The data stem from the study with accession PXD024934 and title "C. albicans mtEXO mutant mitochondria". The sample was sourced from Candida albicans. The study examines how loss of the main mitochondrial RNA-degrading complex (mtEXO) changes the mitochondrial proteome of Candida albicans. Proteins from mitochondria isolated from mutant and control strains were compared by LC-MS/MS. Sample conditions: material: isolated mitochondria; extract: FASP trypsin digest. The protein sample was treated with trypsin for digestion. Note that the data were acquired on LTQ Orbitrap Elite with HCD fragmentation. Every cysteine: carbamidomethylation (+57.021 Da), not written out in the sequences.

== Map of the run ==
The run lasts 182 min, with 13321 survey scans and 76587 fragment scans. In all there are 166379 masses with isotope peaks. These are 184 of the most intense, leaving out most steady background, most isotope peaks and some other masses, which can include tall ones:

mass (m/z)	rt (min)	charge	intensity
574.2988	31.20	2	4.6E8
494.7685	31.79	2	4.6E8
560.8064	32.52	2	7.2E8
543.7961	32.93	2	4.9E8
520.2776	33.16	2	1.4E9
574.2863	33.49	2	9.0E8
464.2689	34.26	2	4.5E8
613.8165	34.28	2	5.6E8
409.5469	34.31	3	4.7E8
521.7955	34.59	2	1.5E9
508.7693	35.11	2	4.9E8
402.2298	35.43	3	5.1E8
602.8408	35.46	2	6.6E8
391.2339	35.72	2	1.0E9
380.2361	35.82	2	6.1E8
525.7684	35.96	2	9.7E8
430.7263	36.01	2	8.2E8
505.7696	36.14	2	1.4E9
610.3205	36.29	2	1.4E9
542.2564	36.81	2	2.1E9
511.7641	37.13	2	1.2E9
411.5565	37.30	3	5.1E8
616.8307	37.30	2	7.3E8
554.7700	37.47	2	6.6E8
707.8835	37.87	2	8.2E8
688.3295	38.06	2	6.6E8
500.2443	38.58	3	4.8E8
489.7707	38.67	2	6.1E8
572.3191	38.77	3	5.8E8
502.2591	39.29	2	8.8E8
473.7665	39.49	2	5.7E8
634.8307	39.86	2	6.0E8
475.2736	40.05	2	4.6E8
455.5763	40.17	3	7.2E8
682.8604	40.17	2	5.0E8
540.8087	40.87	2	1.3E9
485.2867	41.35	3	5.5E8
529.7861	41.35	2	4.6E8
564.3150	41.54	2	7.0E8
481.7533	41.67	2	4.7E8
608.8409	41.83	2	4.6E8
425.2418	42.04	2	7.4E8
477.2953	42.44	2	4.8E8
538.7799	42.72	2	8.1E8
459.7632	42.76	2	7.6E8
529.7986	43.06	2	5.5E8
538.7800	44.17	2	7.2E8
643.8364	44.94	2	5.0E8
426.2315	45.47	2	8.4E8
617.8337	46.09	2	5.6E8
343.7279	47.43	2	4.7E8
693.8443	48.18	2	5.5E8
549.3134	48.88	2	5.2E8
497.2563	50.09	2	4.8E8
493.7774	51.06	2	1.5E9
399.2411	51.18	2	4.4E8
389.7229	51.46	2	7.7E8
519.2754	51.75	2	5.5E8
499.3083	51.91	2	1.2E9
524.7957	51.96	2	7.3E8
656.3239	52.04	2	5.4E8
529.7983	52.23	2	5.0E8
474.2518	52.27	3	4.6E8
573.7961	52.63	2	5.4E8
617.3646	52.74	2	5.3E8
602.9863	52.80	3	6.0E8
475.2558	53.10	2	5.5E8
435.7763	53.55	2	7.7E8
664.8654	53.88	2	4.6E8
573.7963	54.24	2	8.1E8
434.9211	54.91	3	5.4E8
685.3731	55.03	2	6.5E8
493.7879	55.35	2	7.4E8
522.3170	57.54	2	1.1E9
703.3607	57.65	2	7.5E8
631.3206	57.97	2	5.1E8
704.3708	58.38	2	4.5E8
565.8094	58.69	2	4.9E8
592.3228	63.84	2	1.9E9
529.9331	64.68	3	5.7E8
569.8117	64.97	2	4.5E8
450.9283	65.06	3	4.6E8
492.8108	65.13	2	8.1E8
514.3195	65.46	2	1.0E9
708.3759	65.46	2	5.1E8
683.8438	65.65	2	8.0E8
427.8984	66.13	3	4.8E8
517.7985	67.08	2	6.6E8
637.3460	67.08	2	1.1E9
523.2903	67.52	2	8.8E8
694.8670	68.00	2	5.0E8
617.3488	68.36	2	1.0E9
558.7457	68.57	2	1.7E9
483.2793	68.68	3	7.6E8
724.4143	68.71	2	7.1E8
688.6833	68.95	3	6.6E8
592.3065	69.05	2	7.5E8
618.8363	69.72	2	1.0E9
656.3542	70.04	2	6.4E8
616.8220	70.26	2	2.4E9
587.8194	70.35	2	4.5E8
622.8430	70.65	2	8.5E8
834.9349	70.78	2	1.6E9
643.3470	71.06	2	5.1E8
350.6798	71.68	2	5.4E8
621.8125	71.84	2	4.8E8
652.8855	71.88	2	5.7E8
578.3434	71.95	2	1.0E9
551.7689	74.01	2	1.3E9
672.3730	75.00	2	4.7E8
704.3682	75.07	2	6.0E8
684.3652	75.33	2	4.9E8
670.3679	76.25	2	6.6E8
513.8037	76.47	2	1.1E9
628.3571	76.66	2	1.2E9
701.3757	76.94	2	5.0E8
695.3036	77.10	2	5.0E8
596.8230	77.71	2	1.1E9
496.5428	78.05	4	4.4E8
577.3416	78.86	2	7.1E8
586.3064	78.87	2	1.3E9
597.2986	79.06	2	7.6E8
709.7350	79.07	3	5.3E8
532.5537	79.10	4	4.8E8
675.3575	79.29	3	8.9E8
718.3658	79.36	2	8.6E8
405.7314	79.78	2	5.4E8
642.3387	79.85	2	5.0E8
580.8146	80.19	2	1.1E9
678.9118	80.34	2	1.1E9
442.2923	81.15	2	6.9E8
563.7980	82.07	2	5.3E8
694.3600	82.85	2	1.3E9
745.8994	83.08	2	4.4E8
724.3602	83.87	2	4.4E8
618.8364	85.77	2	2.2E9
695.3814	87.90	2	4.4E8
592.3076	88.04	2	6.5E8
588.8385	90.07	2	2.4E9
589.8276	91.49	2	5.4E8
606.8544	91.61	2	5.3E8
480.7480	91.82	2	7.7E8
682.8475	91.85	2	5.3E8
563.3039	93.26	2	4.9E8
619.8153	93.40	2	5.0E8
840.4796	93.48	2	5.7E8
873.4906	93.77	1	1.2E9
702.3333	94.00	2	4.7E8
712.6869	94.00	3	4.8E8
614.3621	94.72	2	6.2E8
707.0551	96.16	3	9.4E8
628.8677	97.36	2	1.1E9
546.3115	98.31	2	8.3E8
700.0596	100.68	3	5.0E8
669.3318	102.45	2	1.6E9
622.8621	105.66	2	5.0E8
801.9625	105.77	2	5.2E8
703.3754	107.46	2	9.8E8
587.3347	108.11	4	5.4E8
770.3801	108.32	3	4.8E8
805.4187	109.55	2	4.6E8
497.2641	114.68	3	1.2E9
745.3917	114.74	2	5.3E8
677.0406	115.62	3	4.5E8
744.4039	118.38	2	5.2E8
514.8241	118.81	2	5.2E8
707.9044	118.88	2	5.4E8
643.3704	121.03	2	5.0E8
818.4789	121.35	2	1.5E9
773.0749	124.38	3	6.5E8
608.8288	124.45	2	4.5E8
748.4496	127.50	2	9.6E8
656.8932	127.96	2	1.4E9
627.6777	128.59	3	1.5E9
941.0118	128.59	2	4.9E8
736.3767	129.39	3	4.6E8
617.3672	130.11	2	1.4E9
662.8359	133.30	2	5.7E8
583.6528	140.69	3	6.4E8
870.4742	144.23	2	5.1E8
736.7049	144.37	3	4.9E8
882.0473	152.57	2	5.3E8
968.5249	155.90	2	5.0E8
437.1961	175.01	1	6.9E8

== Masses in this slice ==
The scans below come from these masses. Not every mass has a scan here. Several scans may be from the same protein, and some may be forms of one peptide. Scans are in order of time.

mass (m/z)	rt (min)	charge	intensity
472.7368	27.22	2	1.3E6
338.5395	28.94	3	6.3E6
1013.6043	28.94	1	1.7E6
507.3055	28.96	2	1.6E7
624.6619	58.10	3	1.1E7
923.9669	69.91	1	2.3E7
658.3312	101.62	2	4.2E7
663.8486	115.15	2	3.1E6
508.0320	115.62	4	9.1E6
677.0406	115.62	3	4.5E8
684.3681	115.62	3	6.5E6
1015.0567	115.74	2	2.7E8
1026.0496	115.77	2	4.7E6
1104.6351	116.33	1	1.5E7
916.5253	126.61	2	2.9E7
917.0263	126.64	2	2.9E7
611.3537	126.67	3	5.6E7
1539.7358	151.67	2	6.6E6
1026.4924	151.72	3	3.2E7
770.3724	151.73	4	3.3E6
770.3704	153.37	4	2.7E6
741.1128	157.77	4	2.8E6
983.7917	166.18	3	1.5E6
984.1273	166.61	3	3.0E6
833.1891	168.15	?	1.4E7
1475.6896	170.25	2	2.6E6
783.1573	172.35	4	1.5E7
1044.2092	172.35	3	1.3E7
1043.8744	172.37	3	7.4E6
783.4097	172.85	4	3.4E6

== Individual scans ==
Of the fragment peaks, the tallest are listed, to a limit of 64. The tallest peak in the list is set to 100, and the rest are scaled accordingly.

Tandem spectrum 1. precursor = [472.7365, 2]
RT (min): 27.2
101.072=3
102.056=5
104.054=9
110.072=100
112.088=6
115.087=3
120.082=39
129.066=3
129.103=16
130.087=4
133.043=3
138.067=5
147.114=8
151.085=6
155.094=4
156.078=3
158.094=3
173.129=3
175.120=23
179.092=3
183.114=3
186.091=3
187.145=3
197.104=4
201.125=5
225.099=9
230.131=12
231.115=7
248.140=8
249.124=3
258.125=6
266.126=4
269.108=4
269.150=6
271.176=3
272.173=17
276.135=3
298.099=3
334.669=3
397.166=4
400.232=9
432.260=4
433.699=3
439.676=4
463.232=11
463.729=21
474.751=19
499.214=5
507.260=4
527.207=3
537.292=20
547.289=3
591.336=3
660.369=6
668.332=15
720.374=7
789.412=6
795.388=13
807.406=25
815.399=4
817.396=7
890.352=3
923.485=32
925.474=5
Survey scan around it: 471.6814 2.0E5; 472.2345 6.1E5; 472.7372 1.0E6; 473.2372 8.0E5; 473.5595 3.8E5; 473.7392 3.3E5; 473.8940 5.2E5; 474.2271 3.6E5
Putative peptide: QFMHQPR picked at isotope +1
Reliability: 99%
Could also be: nothing close
Marked peaks: [(101.072, "a1+"), (104.054, "imm M"), (110.072, "imm H"), (112.088, "imm R-NH3"), (120.082, "imm F"), (158.094, "y1-NH3+"), (175.120, "y1+"), (248.140, "a2+"), (258.125, "b2-H2O+"), (266.126, "internal HQ"), (269.108, "internal MH"), (269.150, "y4++"), (272.173, "y2+"), (276.135, "b2+"), (334.669, "y5++"), (397.166, "internal MHQ"), (400.232, "y3+"), (463.232, "parent-H2O++"), (463.729, "parent-H2O++ 13C"), (527.207, "b4-NH3+"), (537.292, "y4+"), (668.332, "y5+"), (815.399, "y6+")]

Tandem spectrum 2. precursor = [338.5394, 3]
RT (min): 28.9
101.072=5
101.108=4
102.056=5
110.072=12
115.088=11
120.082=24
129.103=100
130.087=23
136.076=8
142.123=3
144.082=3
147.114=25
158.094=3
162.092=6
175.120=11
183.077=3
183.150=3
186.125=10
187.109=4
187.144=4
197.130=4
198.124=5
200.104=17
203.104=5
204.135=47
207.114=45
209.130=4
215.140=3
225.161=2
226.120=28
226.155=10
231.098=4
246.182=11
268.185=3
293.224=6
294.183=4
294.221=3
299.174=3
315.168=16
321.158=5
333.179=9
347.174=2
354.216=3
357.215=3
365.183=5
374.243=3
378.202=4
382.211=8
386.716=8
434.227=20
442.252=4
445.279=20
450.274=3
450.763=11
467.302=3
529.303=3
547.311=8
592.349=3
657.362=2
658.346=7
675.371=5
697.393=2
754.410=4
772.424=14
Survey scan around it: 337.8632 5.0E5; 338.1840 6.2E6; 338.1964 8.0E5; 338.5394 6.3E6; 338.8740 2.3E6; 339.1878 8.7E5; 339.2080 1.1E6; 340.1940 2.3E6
Putative peptide: IKPQLTEGK
Reliability: 99%
Could also be: nothing close
Marked peaks: [(101.072, "imm Q"), (101.108, "imm K"), (102.056, "imm E"), (129.103, "y1-H2O+"), (130.087, "y1-NH3+"), (147.114, "y1+"), (186.125, "y2-H2O+"), (187.109, "y2-NH3+"), (204.135, "y2+"), (225.161, "b2-NH3+"), (315.168, "y3-H2O+"), (333.179, "y3+"), (354.216, "internal KPQ"), (378.202, "y7-NH3++"), (386.716, "y7++"), (434.227, "y4+"), (442.252, "y8-NH3++"), (450.274, "b4-NH3+"), (450.763, "y8++"), (467.302, "b4+"), (529.303, "y5-H2O+"), (547.311, "y5+"), (657.362, "y6-H2O+"), (658.346, "y6-NH3+"), (675.371, "y6+"), (754.410, "y7-H2O+"), (772.424, "y7+")]

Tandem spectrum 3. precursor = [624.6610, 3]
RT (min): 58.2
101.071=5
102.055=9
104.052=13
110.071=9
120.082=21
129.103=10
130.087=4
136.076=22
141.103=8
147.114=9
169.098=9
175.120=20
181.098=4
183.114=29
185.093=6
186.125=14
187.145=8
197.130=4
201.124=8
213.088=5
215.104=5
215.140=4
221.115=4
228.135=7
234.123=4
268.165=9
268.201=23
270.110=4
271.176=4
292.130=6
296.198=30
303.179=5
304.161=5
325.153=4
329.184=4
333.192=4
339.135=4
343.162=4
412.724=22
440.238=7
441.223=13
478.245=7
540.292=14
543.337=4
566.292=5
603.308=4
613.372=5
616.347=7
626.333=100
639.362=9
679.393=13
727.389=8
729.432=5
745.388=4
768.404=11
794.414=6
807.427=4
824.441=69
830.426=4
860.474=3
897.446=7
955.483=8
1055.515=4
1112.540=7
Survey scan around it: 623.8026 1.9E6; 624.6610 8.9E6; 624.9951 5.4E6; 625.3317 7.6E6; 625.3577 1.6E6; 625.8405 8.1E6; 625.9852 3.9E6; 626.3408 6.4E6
Putative peptide: GVKTINFGGTEEVVHER
Reliability: 98%
Could also be: nothing close
Marked peaks: [(102.055, "imm E"), (110.071, "imm H"), (120.082, "imm F"), (129.103, "a2+"), (175.120, "y1+"), (221.115, "y3++"), (268.165, "b3-NH3+"), (304.161, "y2+"), (329.184, "internal TIN"), (441.223, "y3+"), (540.292, "y4+"), (613.372, "b6+"), (639.362, "y5+"), (768.404, "y6+"), (897.446, "y7+"), (1055.515, "y9+"), (1112.540, "y10+")]
Probably mixed in: DPGFNLYHGAR/2 at m/z 623.80, with b2+ 213.088, b3+ 270.110, y3+ 303.179, y4+ 440.238, y7+ 830.426

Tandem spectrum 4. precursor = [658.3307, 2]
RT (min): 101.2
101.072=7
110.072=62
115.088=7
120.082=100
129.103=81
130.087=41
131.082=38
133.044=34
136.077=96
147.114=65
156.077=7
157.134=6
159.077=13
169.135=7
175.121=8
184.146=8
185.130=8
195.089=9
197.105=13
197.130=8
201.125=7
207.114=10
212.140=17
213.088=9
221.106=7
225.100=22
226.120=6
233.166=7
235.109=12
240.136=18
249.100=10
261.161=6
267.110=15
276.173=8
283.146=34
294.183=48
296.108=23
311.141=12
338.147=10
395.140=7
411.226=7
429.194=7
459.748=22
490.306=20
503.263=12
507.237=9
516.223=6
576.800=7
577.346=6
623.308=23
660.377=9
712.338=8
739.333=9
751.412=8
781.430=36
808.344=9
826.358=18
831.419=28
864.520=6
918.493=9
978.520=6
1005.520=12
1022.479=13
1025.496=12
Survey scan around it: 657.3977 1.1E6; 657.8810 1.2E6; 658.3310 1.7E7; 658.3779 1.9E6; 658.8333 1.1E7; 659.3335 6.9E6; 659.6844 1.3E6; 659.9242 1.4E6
Putative peptide: YFSHGFSPVFK
Reliability: 99%
Could also be: nothing close
Marked peaks: [(110.072, "imm H"), (120.082, "imm F"), (129.103, "y1-H2O+"), (130.087, "y1-NH3+"), (136.077, "imm Y"), (147.114, "y1+"), (169.135, "internal PV-CO"), (195.089, "internal HG"), (197.105, "internal SH-CO"), (197.130, "internal PV"), (207.114, "internal FS-CO"), (225.100, "internal SH"), (235.109, "internal FS"), (276.173, "y2-H2O+"), (283.146, "a2+"), (294.183, "y2+"), (311.141, "b2+"), (429.194, "internal FSHG"), (459.748, "y8++"), (490.306, "y4+"), (503.263, "y9++"), (576.800, "y10++"), (781.430, "y7+"), (808.344, "b7-H2O+"), (826.358, "b7+"), (918.493, "y8+"), (1005.520, "y9+"), (1022.479, "b9+")]

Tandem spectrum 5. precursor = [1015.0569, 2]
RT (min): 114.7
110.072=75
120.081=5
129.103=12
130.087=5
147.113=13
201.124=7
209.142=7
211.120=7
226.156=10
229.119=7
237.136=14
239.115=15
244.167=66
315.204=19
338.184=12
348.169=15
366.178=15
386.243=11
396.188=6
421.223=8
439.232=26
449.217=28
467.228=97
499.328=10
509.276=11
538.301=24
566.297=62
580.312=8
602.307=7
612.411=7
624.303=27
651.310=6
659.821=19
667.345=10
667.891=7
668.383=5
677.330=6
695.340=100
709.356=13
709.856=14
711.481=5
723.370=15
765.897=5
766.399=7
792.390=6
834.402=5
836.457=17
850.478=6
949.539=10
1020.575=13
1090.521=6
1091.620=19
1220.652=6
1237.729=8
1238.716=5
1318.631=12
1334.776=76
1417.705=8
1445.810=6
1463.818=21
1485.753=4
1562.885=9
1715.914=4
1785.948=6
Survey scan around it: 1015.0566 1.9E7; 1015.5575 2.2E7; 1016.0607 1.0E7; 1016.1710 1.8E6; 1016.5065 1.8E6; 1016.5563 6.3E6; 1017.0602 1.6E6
Putative peptide: DLTHVEPPSNIDVILAAPK
Reliability: 99%
Could also be: nothing close
Marked peaks: [(110.072, "imm H"), (129.103, "y1-H2O+"), (130.087, "y1-NH3+"), (147.113, "y1+"), (201.124, "a2+"), (209.142, "internal HV-CO"), (211.120, "internal TH-CO"), (226.156, "y2-H2O+"), (229.119, "b2+"), (237.136, "internal HV"), (239.115, "internal TH"), (244.167, "y2+"), (315.204, "y3+"), (338.184, "internal THV"), (348.169, "internal HVE-H2O"), (366.178, "internal HVE"), (386.243, "y4+"), (396.188, "internal PPSN"), (439.232, "a4+"), (449.217, "b4-H2O+"), (467.228, "b4+"), (499.328, "y5+"), (509.276, "internal PPSNI"), (538.301, "a5+"), (566.297, "b5+"), (602.307, "b11++"), (612.411, "y6+"), (624.303, "internal PPSNID"), (651.310, "b12-NH3++"), (659.821, "b12++"), (667.345, "a6+"), (667.891, "y13++"), (677.330, "b6-H2O+"), (695.340, "b6+"), (709.356, "b13++"), (709.856, "b13++ 13C"), (711.481, "y7+"), (765.897, "b14++"), (766.399, "b14++ 13C"), (792.390, "b7+"), (850.478, "y16++"), (1090.521, "b10+"), (1237.729, "y12+"), (1318.631, "b12+"), (1334.776, "y13+"), (1417.705, "b13+"), (1445.810, "y14-H2O+"), (1463.818, "y14+"), (1562.885, "y15+"), (1785.948, "b17+")]

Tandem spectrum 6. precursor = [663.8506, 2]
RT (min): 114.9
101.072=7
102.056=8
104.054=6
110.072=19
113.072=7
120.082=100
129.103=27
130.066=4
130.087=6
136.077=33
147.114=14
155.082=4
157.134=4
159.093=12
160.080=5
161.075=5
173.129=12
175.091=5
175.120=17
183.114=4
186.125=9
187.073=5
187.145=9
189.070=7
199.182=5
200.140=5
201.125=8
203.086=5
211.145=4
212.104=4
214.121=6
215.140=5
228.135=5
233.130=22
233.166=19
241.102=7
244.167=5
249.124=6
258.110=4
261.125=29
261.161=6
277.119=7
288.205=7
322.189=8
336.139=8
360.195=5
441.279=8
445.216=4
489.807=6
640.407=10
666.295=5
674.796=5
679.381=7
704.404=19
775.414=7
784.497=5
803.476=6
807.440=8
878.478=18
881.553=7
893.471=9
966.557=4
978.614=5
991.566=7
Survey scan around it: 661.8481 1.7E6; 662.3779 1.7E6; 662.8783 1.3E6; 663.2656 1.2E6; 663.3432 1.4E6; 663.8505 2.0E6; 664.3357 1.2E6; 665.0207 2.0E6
Putative peptide: GMFLAQYEVLR
Reliability: 99%
Could also be: nothing close
Marked peaks: [(101.072, "imm Q"), (102.056, "imm E"), (104.054, "imm M"), (120.082, "imm F"), (136.077, "imm Y"), (161.075, "a2+"), (175.120, "y1+"), (189.070, "b2+"), (288.205, "y2+"), (336.139, "b3+"), (679.381, "y5+"), (807.440, "y6+"), (878.478, "y7+"), (991.566, "y8+")]

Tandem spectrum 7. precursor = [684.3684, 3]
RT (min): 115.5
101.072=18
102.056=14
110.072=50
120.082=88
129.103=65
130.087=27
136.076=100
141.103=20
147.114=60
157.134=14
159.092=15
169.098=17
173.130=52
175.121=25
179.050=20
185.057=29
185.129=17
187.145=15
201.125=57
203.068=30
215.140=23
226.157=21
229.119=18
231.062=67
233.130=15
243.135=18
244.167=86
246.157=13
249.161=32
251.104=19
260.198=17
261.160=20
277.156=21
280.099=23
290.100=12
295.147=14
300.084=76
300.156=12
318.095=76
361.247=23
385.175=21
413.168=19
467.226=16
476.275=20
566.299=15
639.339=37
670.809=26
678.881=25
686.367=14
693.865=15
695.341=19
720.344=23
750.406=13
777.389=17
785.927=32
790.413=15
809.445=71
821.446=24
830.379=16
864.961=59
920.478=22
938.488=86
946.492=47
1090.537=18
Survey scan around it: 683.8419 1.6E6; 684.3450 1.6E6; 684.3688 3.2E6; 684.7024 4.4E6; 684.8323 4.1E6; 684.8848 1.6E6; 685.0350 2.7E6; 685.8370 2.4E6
Relative to scan 5, this peptide measures about 21.98 Da heavier. Recurring here: that scan's b2+, b4+, b5+, b6+, b10+, y1+ and y2+. Moved by the same mass, divided by the ion's charge: that scan's b12++ to 670.809, b13++ to 720.344, y13++ to 678.881.
Putative peptide: DLTHVEPPSNIDVILAAPK with a sodium ion in place of a proton (+21.982 Da); the site is not settled
Reliability: 90%
Could also be: nothing close
Marked peaks: [(102.056, "imm E"), (110.072, "imm H"), (129.103, "y1-H2O+"), (130.087, "y1-NH3+"), (147.114, "y1+"), (201.125, "a2+"), (226.157, "y2-H2O+"), (229.119, "b2+"), (244.167, "y2+"), (467.226, "b4+"), (566.299, "b5+"), (670.809, "b12++"), (678.881, "y13++"), (695.341, "b6+"), (720.344, "b13++"), (1090.537, "b10+")]

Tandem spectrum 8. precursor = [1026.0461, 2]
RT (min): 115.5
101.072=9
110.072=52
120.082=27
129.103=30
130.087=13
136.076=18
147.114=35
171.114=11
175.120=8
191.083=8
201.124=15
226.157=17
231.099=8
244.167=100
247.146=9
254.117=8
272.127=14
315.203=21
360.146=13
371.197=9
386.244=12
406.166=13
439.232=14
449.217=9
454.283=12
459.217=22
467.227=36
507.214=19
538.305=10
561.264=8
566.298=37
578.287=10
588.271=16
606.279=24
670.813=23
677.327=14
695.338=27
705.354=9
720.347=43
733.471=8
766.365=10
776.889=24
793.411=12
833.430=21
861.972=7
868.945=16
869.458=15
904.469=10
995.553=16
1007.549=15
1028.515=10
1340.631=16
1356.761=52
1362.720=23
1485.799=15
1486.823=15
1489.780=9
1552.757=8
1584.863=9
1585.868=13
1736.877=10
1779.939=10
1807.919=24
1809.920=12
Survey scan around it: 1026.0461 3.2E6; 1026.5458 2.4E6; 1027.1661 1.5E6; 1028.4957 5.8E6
Same neutral mass as scan 7, at another charge and at about the same time. Recurring here: scan 7's b4+, b5+, b6+, b12++, b13++, y1+ and y2+.
Putative peptide: DLTHVEPPSNIDVILAAPK plus a sodium ion in place of a proton (+21.982 Da), site not determined
Reliability: 90%
Could also be: nothing close
Marked peaks: [(110.072, "imm H"), (129.103, "y1-H2O+"), (130.087, "y1-NH3+"), (147.114, "y1+"), (201.124, "a2+"), (226.157, "y2-H2O+"), (244.167, "y2+"), (315.203, "y3+"), (386.244, "y4+"), (439.232, "a4+"), (449.217, "b4-H2O+"), (467.227, "b4+"), (538.305, "y10++"), (566.298, "b5+"), (670.813, "b12++"), (677.327, "b6-H2O+"), (695.338, "b6+"), (720.347, "b13++"), (776.889, "b14++"), (833.430, "b15++"), (868.945, "b16++"), (904.469, "b17++"), (1340.631, "b12+"), (1356.761, "y13+"), (1485.799, "y14+"), (1552.757, "b14+"), (1584.863, "y15+"), (1585.868, "y15+ 13C"), (1736.877, "b16+"), (1779.939, "a17+"), (1807.919, "b17+")]

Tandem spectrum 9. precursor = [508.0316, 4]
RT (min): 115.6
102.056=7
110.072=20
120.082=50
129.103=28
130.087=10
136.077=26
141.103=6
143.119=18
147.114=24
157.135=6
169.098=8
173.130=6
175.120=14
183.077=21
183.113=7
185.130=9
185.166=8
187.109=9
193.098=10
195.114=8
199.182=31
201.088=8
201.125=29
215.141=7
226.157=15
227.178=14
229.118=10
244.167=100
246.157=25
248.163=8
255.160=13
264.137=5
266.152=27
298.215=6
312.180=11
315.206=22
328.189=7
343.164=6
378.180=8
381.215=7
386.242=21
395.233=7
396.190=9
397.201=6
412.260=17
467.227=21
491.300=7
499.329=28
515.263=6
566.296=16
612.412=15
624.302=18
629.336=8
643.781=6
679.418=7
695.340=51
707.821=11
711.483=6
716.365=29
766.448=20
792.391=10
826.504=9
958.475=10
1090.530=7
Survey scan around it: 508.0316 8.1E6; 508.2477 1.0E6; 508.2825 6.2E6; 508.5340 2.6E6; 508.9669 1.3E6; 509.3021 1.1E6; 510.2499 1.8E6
Same neutral mass as scan 5, at another charge. Shared peaks include that scan's b10+, y1+, y2+, y3+, y4+, y5+, y6+ and y7+.
Putative peptide: DLTHVEPPSNIDVILAAPK
Reliability: 99%
Could also be: nothing close
Marked peaks: [(102.056, "imm E"), (110.072, "imm H"), (129.103, "y1-H2O+"), (130.087, "y1-NH3+"), (141.103, "internal AP-CO"), (147.114, "y1+"), (157.135, "internal LA-CO"), (169.098, "internal AP"), (185.130, "internal LA"), (195.114, "internal PP"), (199.182, "internal IL-CO"), (201.125, "a2+"), (215.141, "internal LT"), (226.157, "y2-H2O+"), (227.178, "internal IL"), (229.118, "b2+"), (244.167, "y2+"), (298.215, "internal ILA"), (315.206, "y3+"), (328.189, "internal IDV"), (343.164, "internal NID"), (386.242, "y4+"), (396.190, "internal PPSN"), (467.227, "b4+"), (499.329, "y5+"), (566.296, "b5+"), (612.412, "y6+"), (624.302, "internal PPSNID"), (695.340, "b6+"), (711.483, "y7+"), (792.391, "b7+"), (826.504, "y8+"), (958.475, "b9-H2O+"), (1090.530, "b10+")]

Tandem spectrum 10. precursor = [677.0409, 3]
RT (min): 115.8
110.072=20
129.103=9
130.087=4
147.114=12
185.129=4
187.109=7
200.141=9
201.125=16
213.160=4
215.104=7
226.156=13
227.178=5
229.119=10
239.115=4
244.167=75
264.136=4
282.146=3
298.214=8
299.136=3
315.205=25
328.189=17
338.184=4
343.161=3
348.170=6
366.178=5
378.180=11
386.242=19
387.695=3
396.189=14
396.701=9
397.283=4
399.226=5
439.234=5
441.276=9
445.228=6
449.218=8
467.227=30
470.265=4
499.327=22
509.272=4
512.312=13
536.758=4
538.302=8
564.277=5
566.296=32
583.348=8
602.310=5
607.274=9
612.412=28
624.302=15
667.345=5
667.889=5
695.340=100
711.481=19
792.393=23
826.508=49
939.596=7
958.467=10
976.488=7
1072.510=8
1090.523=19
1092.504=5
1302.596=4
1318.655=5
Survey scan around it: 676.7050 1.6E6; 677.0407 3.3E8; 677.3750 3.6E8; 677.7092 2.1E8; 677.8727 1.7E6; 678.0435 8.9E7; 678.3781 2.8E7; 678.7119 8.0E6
The same neutral mass as scan 5, in a different charge state. The peaks in common include scan 5's y1+, y2+, y3+, y4+, y5+, y6+, y7+ and y13++.
Putative peptide: DLTHVEPPSNIDVILAAPK
Reliability: 99%
Could also be: nothing close
Marked peaks: [(110.072, "imm H"), (129.103, "y1-H2O+"), (130.087, "y1-NH3+"), (147.114, "y1+"), (185.129, "internal LA"), (187.109, "internal DV-CO"), (201.125, "a2+"), (213.160, "internal VI"), (215.104, "internal DV"), (226.156, "y2-H2O+"), (227.178, "internal IL"), (229.119, "b2+"), (239.115, "internal TH"), (244.167, "y2+"), (264.136, "internal PPS-H2O"), (282.146, "internal PPS"), (298.214, "internal ILA"), (299.136, "internal PSN"), (315.205, "y3+"), (328.189, "internal IDV"), (338.184, "internal THV"), (343.161, "internal NID"), (348.170, "b6++"), (366.178, "internal HVE"), (386.242, "y4+"), (387.695, "b7-H2O++"), (396.189, "internal PPSN"), (396.701, "b7++"), (397.283, "internal VILA"), (439.234, "a4+"), (441.276, "internal IDVI"), (445.228, "b8++"), (449.218, "b4-H2O+"), (467.227, "b4+"), (499.327, "y5+"), (509.272, "internal PPSNI"), (536.758, "b10-H2O++"), (538.302, "a5+"), (566.296, "b5+"), (602.310, "b11++"), (612.412, "y6+"), (624.302, "internal PPSNID"), (667.345, "a6+"), (667.889, "y13++"), (695.340, "b6+"), (711.481, "y7+"), (792.393, "b7+"), (826.508, "y8+"), (939.596, "y9+"), (958.467, "b9-H2O+"), (976.488, "b9+"), (1072.510, "b10-H2O+"), (1090.523, "b10+")]

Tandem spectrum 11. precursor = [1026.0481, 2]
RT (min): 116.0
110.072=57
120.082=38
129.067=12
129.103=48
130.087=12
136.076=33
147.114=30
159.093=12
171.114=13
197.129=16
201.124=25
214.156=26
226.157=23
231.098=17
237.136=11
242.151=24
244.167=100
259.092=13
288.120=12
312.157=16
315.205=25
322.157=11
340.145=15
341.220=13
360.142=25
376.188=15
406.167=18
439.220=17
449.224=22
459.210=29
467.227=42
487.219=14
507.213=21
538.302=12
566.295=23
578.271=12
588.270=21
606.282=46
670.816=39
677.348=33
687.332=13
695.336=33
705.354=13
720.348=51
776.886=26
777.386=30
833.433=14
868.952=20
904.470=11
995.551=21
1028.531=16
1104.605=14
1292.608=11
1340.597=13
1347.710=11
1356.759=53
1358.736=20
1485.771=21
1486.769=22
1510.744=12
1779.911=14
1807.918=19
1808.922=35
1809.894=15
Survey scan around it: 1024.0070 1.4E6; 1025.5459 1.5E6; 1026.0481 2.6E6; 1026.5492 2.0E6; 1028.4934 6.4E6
Same neutral mass as scan 7, at another charge. Shared peaks include that scan's b4+, b5+, b6+, b12++, b13++, y1+ and y2+.
Putative peptide: DLTHVEPPSNIDVILAAPK, carrying a sodium ion in place of a proton (+21.982 Da) at an undetermined site
Reliability: 90%
Could also be: nothing close
Marked peaks: [(110.072, "imm H"), (129.103, "y1-H2O+"), (130.087, "y1-NH3+"), (147.114, "y1+"), (201.124, "a2+"), (226.157, "y2-H2O+"), (237.136, "internal HV"), (244.167, "y2+"), (312.157, "b3-H2O+"), (315.205, "y3+"), (449.224, "b4-H2O+"), (467.227, "b4+"), (538.302, "a5+"), (566.295, "b5+"), (670.816, "b12++"), (695.336, "b6+"), (720.348, "b13++"), (776.886, "b14++"), (777.386, "b14++ 13C"), (833.433, "b15++"), (868.952, "b16++"), (904.470, "b17++"), (1340.597, "b12+"), (1356.759, "y13+"), (1807.918, "b17+"), (1808.922, "b17+ 13C")]

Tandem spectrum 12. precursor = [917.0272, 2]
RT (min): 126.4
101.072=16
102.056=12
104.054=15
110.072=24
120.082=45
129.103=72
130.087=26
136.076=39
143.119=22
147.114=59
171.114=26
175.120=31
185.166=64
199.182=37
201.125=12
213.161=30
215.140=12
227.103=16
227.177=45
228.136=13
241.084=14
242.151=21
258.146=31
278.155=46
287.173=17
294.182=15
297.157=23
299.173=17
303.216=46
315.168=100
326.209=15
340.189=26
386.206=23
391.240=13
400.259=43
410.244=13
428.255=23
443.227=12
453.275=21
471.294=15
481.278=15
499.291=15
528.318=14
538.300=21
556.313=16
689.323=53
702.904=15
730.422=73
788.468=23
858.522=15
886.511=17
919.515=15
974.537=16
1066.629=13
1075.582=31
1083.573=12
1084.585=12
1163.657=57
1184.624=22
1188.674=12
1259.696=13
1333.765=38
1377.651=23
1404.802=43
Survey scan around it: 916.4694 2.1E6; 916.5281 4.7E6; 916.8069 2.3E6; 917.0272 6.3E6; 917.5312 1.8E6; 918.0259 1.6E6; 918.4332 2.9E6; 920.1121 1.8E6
Putative peptide: SGIGIAGIGTFKPELIMK picked at isotope +1
Reliability: 99%
Could also be: nothing close
Marked peaks: [(102.056, "imm E"), (104.054, "imm M"), (120.082, "imm F"), (129.103, "y1-H2O+"), (130.087, "y1-NH3+"), (143.119, "internal GI-CO"), (147.114, "y1+"), (171.114, "internal GI"), (199.182, "internal LI-CO"), (227.103, "internal PE"), (227.177, "internal LI"), (228.136, "internal GIG"), (242.151, "internal GIA"), (258.146, "b3+"), (278.155, "y2+"), (287.173, "a4+"), (297.157, "b4-H2O+"), (299.173, "internal GIAG"), (315.168, "b4+"), (340.189, "internal PEL"), (391.240, "y3+"), (400.259, "a5+"), (410.244, "b5-H2O+"), (428.255, "b5+"), (453.275, "internal PELI"), (471.294, "a6+"), (481.278, "b6-H2O+"), (499.291, "b6+"), (528.318, "a7+"), (538.300, "b7-H2O+"), (556.313, "b7+"), (702.904, "y13++"), (730.422, "y6+"), (858.522, "y7+"), (974.537, "b11+"), (1163.657, "y10+"), (1333.765, "y12+"), (1404.802, "y13+")]

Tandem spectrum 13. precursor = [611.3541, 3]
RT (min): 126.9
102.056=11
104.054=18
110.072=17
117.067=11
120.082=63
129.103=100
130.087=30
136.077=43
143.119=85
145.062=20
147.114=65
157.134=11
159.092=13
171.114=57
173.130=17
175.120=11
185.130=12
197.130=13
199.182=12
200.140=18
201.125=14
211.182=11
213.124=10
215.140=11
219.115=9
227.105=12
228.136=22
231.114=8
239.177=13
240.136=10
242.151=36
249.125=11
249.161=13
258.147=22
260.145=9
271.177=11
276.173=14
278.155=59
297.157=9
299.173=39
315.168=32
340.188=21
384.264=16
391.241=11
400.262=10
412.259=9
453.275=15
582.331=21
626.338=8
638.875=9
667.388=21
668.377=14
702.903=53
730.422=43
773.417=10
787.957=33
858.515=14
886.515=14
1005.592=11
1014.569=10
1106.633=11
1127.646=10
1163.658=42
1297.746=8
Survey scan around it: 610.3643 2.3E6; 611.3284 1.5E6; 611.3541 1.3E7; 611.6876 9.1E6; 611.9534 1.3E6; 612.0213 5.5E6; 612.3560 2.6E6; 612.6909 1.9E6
Putative peptide: SGIGIAGIGTFKPELIMK
Reliability: 99%
Could also be: nothing close
Marked peaks: [(102.056, "imm E"), (104.054, "imm M"), (117.067, "a2+"), (120.082, "imm F"), (129.103, "y1-H2O+"), (130.087, "y1-NH3+"), (143.119, "internal GI-CO"), (145.062, "b2+"), (147.114, "y1+"), (157.134, "internal IA-CO"), (171.114, "internal GI"), (185.130, "internal IA"), (227.105, "internal PE"), (228.136, "internal GIG"), (231.114, "internal TF-H2O"), (240.136, "b3-H2O+"), (242.151, "internal GIA"), (249.125, "internal TF"), (258.147, "b3+"), (260.145, "y2-H2O+"), (276.173, "internal FK"), (278.155, "y2+"), (297.157, "b4-H2O+"), (299.173, "internal GIAG"), (315.168, "b4+"), (340.188, "internal PEL"), (391.241, "y3+"), (453.275, "internal PELI"), (582.331, "y10++"), (638.875, "y11++"), (667.388, "y12++"), (702.903, "y13++"), (730.422, "y6+"), (787.957, "y15++"), (858.515, "y7+"), (1005.592, "y8+"), (1106.633, "y9+"), (1163.658, "y10+")]

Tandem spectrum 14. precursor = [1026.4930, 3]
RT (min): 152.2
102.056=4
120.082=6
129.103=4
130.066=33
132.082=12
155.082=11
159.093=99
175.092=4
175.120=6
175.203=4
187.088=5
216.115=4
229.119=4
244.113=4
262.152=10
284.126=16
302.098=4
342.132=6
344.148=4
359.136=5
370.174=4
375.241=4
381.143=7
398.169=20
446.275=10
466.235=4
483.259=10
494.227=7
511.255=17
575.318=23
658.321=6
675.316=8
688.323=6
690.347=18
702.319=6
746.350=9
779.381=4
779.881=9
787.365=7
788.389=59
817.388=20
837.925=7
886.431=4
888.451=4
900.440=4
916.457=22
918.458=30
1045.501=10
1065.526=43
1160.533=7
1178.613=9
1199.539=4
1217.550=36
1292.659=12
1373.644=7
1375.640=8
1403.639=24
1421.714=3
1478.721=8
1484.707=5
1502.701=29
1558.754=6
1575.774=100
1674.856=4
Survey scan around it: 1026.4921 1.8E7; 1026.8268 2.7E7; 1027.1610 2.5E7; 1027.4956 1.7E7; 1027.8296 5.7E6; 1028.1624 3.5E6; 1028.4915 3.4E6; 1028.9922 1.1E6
Putative peptide: KGSSWEAAVEDGWVPGENLFEVDEAISR
Reliability: 99%
Could also be: nothing close
Marked peaks: [(102.056, "imm E"), (120.082, "imm F"), (155.082, "internal PG"), (159.093, "imm W"), (175.120, "y1+"), (229.119, "internal VE"), (262.152, "y2+"), (284.126, "internal PGE"), (302.098, "internal EDG"), (344.148, "internal VED"), (359.136, "internal DGW"), (375.241, "y3+"), (398.169, "internal PGEN"), (446.275, "y4+"), (511.255, "internal PGENL"), (575.318, "y5+"), (658.321, "internal PGENLF"), (675.316, "b6+"), (690.347, "y6+"), (702.319, "b13++"), (746.350, "b7+"), (779.381, "y14-H2O++"), (779.881, "y14-NH3++"), (788.389, "y14++"), (817.388, "b8+"), (837.925, "y15++"), (900.440, "y8-H2O+"), (916.457, "b9+"), (918.458, "y8+"), (1045.501, "b10+"), (1065.526, "y9+"), (1160.533, "b11+"), (1178.613, "y10+"), (1199.539, "b12-H2O+"), (1217.550, "b12+"), (1292.659, "y11+"), (1375.640, "a13+"), (1403.639, "b13+"), (1478.721, "y13+"), (1502.701, "b14+"), (1558.754, "y14-NH3+"), (1575.774, "y14+"), (1674.856, "y15+")]

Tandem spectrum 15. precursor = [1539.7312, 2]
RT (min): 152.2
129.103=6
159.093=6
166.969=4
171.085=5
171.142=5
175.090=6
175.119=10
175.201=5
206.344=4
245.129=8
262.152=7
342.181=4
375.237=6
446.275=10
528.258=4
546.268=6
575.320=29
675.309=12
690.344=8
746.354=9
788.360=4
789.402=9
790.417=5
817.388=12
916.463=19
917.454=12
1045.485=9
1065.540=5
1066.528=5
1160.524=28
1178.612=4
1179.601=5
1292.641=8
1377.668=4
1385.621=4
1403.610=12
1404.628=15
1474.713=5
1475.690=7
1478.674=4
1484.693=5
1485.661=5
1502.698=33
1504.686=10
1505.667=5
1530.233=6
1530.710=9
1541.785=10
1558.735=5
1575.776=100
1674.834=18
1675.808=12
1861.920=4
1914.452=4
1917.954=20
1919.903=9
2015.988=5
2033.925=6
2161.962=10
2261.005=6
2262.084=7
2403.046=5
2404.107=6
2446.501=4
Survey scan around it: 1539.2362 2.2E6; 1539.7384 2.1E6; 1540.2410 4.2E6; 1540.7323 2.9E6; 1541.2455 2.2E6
Putative peptide: KGSSWEAAVEDGWVPGENLFEVDEAISR picked at isotope +1
Reliability: 90%
Could also be: nothing close
Marked peaks: [(159.093, "imm W"), (175.119, "y1+"), (245.129, "y2-NH3+"), (262.152, "y2+"), (342.181, "b4-H2O+"), (375.237, "y3+"), (446.275, "y4+"), (528.258, "b5-H2O+"), (546.268, "b5+"), (575.320, "y5+"), (675.309, "b6+"), (690.344, "y6+"), (746.354, "b7+"), (789.402, "y7+"), (817.388, "b8+"), (916.463, "b9+"), (1045.485, "b10+"), (1065.540, "y9+"), (1160.524, "b11+"), (1178.612, "y10+"), (1292.641, "y11+"), (1385.621, "b13-H2O+"), (1403.610, "b13+"), (1484.693, "b14-H2O+"), (1485.661, "b14-NH3+"), (1502.698, "b14+"), (1530.233, "parent-H2O++"), (1530.710, "parent-NH3++"), (1558.735, "y14-NH3+"), (1575.776, "y14+"), (1674.834, "y15+"), (1917.954, "y17+"), (2161.962, "y19+")]

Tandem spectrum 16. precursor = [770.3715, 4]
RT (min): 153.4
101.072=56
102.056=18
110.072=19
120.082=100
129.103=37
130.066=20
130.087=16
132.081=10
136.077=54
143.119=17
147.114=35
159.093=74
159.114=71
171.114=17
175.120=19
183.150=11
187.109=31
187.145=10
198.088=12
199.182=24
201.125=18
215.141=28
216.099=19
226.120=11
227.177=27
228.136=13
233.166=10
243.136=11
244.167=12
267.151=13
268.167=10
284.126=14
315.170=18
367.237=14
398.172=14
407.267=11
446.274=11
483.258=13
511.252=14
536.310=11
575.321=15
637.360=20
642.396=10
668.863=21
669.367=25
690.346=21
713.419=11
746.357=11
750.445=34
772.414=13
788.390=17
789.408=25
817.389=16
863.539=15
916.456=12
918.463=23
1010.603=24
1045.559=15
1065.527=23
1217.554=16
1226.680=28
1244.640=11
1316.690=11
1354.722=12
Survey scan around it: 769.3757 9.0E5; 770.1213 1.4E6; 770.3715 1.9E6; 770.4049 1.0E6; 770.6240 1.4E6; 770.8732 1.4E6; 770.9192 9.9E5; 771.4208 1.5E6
Putative peptide: KGSSWEAAVEDGWVPGENLFEVDEAISR picked at isotope +1
Reliability: 90%
Could also be: nothing close
Marked peaks: [(102.056, "imm E"), (120.082, "imm F"), (159.093, "imm W"), (175.120, "y1+"), (284.126, "internal PGE"), (398.172, "internal PGEN"), (446.274, "y4+"), (511.252, "internal PGENL"), (575.321, "y5+"), (690.346, "y6+"), (746.357, "b7+"), (788.390, "y14++"), (789.408, "y7+"), (817.389, "b8+"), (916.456, "b9+"), (918.463, "y8+"), (1065.527, "y9+"), (1217.554, "b12+")]

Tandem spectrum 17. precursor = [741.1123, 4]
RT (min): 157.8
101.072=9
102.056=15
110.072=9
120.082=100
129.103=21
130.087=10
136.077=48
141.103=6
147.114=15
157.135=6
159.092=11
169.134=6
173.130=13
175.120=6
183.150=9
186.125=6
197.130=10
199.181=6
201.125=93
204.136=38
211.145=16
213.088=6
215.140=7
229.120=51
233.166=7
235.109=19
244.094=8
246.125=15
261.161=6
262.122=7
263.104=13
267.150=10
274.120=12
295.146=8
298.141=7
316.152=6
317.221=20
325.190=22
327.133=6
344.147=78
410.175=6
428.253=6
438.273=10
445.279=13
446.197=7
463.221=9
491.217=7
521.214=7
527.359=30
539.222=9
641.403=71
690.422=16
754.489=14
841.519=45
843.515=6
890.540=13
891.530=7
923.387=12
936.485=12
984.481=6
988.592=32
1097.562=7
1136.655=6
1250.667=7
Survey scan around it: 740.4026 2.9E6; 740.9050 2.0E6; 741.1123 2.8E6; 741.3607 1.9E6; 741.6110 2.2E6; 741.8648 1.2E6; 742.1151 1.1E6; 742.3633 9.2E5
Putative peptide: ENGHTPSEAFNETVEEATQSLYPLIGK
Reliability: 90%
Could also be: nothing close
Marked peaks: [(101.072, "imm Q"), (102.056, "a1+"), (110.072, "imm H"), (120.082, "imm F"), (129.103, "y1-H2O+"), (130.087, "y1-NH3+"), (136.077, "imm Y"), (147.114, "y1+"), (186.125, "y2-H2O+"), (204.136, "y2+"), (244.094, "b2+"), (317.221, "y3+"), (521.214, "b5-H2O+"), (527.359, "y5+"), (539.222, "b5+"), (690.422, "y6+"), (890.540, "y8+"), (923.387, "b9+")]
Probably mixed in: DLDFFSLPVQLGK/2 at m/z 739.90, with b2+ 229.120, b3+ 344.147, y4+ 445.279, b4+ 491.217, y6+ 641.403, y7+ 754.489, y8+ 841.519, y9+ 988.592

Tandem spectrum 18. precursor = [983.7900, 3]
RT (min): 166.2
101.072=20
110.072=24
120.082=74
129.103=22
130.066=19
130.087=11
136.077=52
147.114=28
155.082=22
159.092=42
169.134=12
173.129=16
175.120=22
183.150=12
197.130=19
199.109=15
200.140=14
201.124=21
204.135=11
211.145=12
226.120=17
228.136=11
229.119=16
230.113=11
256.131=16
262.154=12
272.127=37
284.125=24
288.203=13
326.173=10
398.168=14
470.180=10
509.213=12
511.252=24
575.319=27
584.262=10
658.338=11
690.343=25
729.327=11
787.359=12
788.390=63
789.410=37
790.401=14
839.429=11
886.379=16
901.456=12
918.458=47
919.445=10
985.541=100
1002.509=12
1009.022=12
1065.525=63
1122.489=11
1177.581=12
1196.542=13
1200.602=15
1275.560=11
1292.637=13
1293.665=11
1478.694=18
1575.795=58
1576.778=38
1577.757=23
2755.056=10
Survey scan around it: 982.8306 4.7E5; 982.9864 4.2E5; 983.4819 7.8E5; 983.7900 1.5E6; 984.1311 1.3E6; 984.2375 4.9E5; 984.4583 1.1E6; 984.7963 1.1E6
Compared with scan 14, this peptide measures about 128.11 Da lighter. The peaks in common include scan 14's y5+, y6+, y8+, y9+, y11+, y13+, y14+ and y14++.
Putative peptide: GSSWEAAVEDGWVPGENLFEVDEAISR
Reliability: 90%
Could also be: nothing close
Marked peaks: [(120.082, "imm F"), (159.092, "imm W"), (175.120, "y1+"), (262.154, "y2+"), (272.127, "internal EAA"), (284.125, "internal PGE"), (398.168, "internal PGEN"), (511.252, "internal PGENL"), (575.319, "y5+"), (690.343, "y6+"), (788.390, "y14++"), (789.410, "y7+"), (918.458, "y8+"), (1065.525, "y9+"), (1292.637, "y11+"), (1478.694, "y13+"), (1575.795, "y14+")]

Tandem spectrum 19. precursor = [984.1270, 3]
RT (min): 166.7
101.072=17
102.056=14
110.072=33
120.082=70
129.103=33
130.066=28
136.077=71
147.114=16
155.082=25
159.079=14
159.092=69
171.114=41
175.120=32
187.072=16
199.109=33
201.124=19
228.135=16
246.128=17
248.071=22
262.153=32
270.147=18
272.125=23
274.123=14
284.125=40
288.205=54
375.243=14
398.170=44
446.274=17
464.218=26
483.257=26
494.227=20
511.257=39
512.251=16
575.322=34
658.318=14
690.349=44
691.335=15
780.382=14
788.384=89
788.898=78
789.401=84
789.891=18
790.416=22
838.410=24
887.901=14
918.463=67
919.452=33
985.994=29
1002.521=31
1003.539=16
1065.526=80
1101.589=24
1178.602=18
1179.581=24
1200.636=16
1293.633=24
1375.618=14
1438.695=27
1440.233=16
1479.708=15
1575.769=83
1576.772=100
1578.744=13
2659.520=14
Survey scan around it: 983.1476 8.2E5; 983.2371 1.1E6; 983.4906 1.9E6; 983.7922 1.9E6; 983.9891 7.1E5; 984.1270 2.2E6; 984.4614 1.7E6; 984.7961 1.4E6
Putative peptide: GSSWEAAVEDGWVPGENLFEVDEAISR picked at isotope +1
Reliability: 70%
Could also be: GSSWEAAVEDGWVPGEN[+0.9840]LFEVDEAISR 15%; another sequence or form 15%
Either deamidation, or the instrument picked a heavier isotope.
Marked peaks, assuming the first: [(102.056, "imm E"), (120.082, "imm F"), (159.092, "imm W"), (175.120, "y1+"), (262.153, "y2+"), (272.125, "internal EAA"), (284.125, "internal PGE"), (398.170, "internal PGEN"), (446.274, "y4+"), (511.257, "internal PGENL"), (575.322, "y5+"), (658.318, "internal PGENLF"), (690.349, "y6+"), (788.384, "y14++"), (789.401, "y7+"), (918.463, "y8+"), (1065.526, "y9+"), (1178.602, "y10+"), (1575.769, "y14+"), (1576.772, "y14+ 13C")]

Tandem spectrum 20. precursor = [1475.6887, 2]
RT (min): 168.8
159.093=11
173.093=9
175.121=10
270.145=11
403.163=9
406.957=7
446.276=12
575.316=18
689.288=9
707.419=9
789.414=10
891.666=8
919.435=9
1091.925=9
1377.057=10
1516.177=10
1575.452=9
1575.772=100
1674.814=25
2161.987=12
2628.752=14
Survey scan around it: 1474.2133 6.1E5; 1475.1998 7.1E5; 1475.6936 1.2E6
Putative peptide: GSSWEAAVEDGWVPGENLFEVDEAISR picked at isotope +1
Reliability: 90%
Could also be: nothing close
Marked peaks: [(159.093, "imm W"), (175.121, "y1+"), (403.163, "internal SWE"), (446.276, "y4+"), (575.316, "y5+"), (689.288, "b7+"), (789.414, "y7+"), (1575.772, "y14+"), (1674.814, "y15+"), (2161.987, "y19+")]

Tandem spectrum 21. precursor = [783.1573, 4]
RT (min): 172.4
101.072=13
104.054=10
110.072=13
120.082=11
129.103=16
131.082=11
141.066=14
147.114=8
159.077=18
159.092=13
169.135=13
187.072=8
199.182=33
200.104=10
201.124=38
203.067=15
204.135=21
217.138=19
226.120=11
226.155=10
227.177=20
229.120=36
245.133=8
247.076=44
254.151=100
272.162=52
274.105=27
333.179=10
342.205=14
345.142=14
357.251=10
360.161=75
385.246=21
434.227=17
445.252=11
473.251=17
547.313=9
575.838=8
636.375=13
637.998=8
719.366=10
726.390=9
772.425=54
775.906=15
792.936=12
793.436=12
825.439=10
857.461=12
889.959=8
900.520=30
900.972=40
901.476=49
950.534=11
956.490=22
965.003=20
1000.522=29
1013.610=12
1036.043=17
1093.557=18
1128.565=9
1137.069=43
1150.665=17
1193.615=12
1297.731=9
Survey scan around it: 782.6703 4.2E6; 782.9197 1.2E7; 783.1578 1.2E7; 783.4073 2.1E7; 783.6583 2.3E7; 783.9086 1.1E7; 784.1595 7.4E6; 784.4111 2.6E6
Relative to scan 2, the neutral mass is about 2116.00 Da heavier. Shared peaks include scan 2's y1+, y2+, y3+, y4+, y5+ and y7+.
Putative peptide: GTIIMDLLSDAAQSETWFHIKPQLTEGK
Reliability: 99%
Could also be: nothing close
Marked peaks: [(101.072, "imm Q"), (104.054, "imm M"), (110.072, "imm H"), (120.082, "imm F"), (129.103, "y1-H2O+"), (131.082, "a2+"), (141.066, "b2-H2O+"), (147.114, "y1+"), (159.077, "b2+"), (159.092, "imm W"), (187.072, "internal DA"), (199.182, "internal II-CO"), (200.104, "internal AQ"), (201.124, "internal LS"), (203.067, "internal SD"), (204.135, "y2+"), (217.138, "internal IM-CO"), (226.120, "internal PQ"), (226.155, "internal KP"), (227.177, "internal II"), (229.120, "internal DL"), (245.133, "internal IM"), (247.076, "internal MD"), (254.151, "b3-H2O+"), (272.162, "b3+"), (274.105, "internal SDA"), (333.179, "y3+"), (342.205, "internal DLL"), (345.142, "internal QSE"), (357.251, "a4+"), (360.161, "internal IMD"), (385.246, "b4+"), (434.227, "y4+"), (547.313, "y5+"), (575.838, "y10++"), (726.390, "b7-H2O+"), (772.425, "y7+"), (792.936, "y13++"), (793.436, "y13++ 13C"), (857.461, "y14++"), (900.520, "y8+"), (900.972, "y15++"), (901.476, "y15++ 13C"), (956.490, "y16-NH3++"), (965.003, "y16++"), (1000.522, "y17++"), (1013.610, "y9+"), (1036.043, "y18++"), (1093.557, "y19++"), (1128.565, "y20-NH3++"), (1137.069, "y20++"), (1150.665, "y10+"), (1193.615, "y21++"), (1297.731, "y11+")]

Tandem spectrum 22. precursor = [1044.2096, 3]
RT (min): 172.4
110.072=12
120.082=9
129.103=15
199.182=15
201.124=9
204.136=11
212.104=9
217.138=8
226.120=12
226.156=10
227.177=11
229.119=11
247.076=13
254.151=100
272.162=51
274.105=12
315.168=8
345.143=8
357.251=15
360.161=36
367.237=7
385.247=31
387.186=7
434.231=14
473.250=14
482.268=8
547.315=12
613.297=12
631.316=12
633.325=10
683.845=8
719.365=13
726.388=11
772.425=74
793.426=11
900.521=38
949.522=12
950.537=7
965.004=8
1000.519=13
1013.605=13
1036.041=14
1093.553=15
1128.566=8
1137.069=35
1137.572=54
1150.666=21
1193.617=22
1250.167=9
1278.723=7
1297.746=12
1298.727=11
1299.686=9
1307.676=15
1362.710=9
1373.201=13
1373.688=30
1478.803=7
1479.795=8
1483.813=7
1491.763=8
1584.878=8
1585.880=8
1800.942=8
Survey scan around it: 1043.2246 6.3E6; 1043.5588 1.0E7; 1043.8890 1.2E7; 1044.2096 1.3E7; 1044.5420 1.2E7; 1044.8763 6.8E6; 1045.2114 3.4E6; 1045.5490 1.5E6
Putative peptide: GTIIMDLLSDAAQSETWFHIKPQLTEGK picked at isotope +1
Reliability: 99%
Could also be: nothing close
Marked peaks: [(110.072, "imm H"), (120.082, "imm F"), (129.103, "y1-H2O+"), (199.182, "internal II-CO"), (201.124, "internal LS"), (204.136, "y2+"), (226.120, "internal PQ"), (226.156, "internal KP"), (227.177, "internal II"), (229.119, "internal DL"), (247.076, "internal MD"), (254.151, "b3-H2O+"), (272.162, "b3+"), (274.105, "internal SDA"), (315.168, "y3-H2O+"), (345.143, "internal QSE"), (357.251, "a4+"), (360.161, "internal IMD"), (367.237, "b4-H2O+"), (385.247, "b4+"), (434.231, "y4+"), (547.315, "y5+"), (631.316, "b6+"), (726.388, "b7-H2O+"), (772.425, "y7+"), (900.521, "y8+"), (965.004, "y16++"), (1000.519, "y17++"), (1013.605, "y9+"), (1036.041, "y18++"), (1093.553, "y19++"), (1128.566, "y20-NH3++"), (1137.069, "y20++"), (1137.572, "y20++ 13C"), (1150.666, "y10+"), (1193.617, "y21++"), (1250.167, "y22++"), (1297.746, "y11+"), (1307.676, "y23++"), (1373.201, "y24++"), (1483.813, "y12+"), (1584.878, "y13+"), (1585.880, "y13+ 13C"), (1800.942, "y15+")]

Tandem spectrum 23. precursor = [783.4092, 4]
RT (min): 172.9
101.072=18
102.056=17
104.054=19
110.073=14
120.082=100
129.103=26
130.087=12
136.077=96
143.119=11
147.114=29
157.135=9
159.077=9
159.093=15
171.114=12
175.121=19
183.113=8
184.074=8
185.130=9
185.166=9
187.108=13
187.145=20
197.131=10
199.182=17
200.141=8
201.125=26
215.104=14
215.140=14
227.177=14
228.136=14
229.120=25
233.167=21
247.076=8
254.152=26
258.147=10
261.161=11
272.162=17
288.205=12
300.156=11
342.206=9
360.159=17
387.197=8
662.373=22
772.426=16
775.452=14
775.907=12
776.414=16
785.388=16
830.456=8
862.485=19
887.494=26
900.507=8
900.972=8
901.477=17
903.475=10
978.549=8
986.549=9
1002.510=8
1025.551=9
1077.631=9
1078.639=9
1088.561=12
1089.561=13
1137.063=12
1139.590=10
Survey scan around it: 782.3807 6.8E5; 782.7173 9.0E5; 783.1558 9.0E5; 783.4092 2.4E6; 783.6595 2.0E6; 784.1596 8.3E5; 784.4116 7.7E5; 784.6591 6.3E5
Putative peptide: GTIIMDLLSDAAQSETWFHIKPQLTEGK picked at isotope +1
Reliability: 90%
Could also be: nothing close
Marked peaks: [(101.072, "imm Q"), (102.056, "imm E"), (104.054, "imm M"), (110.073, "imm H"), (120.082, "imm F"), (129.103, "y1-H2O+"), (130.087, "y1-NH3+"), (147.114, "y1+"), (159.077, "b2+"), (159.093, "imm W"), (187.108, "y2-NH3+"), (254.152, "b3-H2O+"), (272.162, "b3+"), (342.206, "internal DLL"), (360.159, "internal IMD"), (772.426, "y7+"), (900.972, "y15++"), (901.477, "y15++ 13C"), (1137.063, "y20++")]

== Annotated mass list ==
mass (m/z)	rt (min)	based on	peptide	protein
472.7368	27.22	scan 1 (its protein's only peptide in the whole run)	QFMHQPR picked at isotope +1	VMA11 (rests on one peptide)
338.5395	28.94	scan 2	IKPQLTEGK	ILV5
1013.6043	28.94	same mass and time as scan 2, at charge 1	IKPQLTEGK	ILV5
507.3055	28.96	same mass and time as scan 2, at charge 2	IKPQLTEGK	ILV5
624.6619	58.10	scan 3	GVKTINFGGTEEVVHER	ILV5
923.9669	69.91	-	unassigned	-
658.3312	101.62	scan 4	YFSHGFSPVFK	ILV5
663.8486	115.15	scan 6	GMFLAQYEVLR	ILV5
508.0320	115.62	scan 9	DLTHVEPPSNIDVILAAPK	ILV5
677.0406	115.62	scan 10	DLTHVEPPSNIDVILAAPK	ILV5
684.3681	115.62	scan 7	DLTHVEPPSNIDVILAAPK plus a sodium ion in place of a proton (+21.982 Da), site not determined	ILV5
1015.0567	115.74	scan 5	DLTHVEPPSNIDVILAAPK	ILV5
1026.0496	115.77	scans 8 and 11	DLTHVEPPSNIDVILAAPK with a sodium ion in place of a proton (+21.982 Da) (unlocalised)	ILV5
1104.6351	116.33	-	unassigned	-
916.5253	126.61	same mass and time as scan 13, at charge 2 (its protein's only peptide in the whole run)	SGIGIAGIGTFKPELIMK	VMA11 (rests on one peptide)
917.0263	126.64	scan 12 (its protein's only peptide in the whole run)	SGIGIAGIGTFKPELIMK picked at isotope +1	VMA11 (rests on one peptide)
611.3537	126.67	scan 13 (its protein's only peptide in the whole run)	SGIGIAGIGTFKPELIMK	VMA11 (rests on one peptide)
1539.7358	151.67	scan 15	KGSSWEAAVEDGWVPGENLFEVDEAISR picked at isotope +1	ILV5
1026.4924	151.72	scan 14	KGSSWEAAVEDGWVPGENLFEVDEAISR	ILV5
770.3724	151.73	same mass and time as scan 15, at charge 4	KGSSWEAAVEDGWVPGENLFEVDEAISR picked at isotope +1	ILV5
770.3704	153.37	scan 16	KGSSWEAAVEDGWVPGENLFEVDEAISR picked at isotope +1	ILV5
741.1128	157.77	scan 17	ENGHTPSEAFNETVEEATQSLYPLIGK	ILV5
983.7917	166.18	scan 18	GSSWEAAVEDGWVPGENLFEVDEAISR	ILV5
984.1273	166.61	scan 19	GSSWEAAVEDGWVPGENLFEVDEAISR picked at isotope +1 (uncertain)	ILV5
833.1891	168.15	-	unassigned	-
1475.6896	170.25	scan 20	GSSWEAAVEDGWVPGENLFEVDEAISR picked at isotope +1	ILV5
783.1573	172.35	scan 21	GTIIMDLLSDAAQSETWFHIKPQLTEGK	ILV5
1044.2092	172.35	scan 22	GTIIMDLLSDAAQSETWFHIKPQLTEGK picked at isotope +1	ILV5
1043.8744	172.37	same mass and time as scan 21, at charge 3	GTIIMDLLSDAAQSETWFHIKPQLTEGK	ILV5
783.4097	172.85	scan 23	GTIIMDLLSDAAQSETWFHIKPQLTEGK picked at isotope +1	ILV5

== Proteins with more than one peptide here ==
- Scans 1, 12 and 13: 2 peptides of V-type proton ATPase proteolipid subunit (VMA11, Q5AH00). These scans cover residues 40-57 and 125-131 of its 163 residues.
- Scans 2, 3, 4, 5, 6, 7, 8, 9, 10, 11, 14, 15, 16, 17, 18, 19, 20, 21, 22 and 23: 9 peptides of Ketol-acid reductoisomerase, mitochondrial (ILV5, A0A1D8PPG7). These scans cover residues 53-69, 115-170, 173-202 and 274-311 of its 400 residues.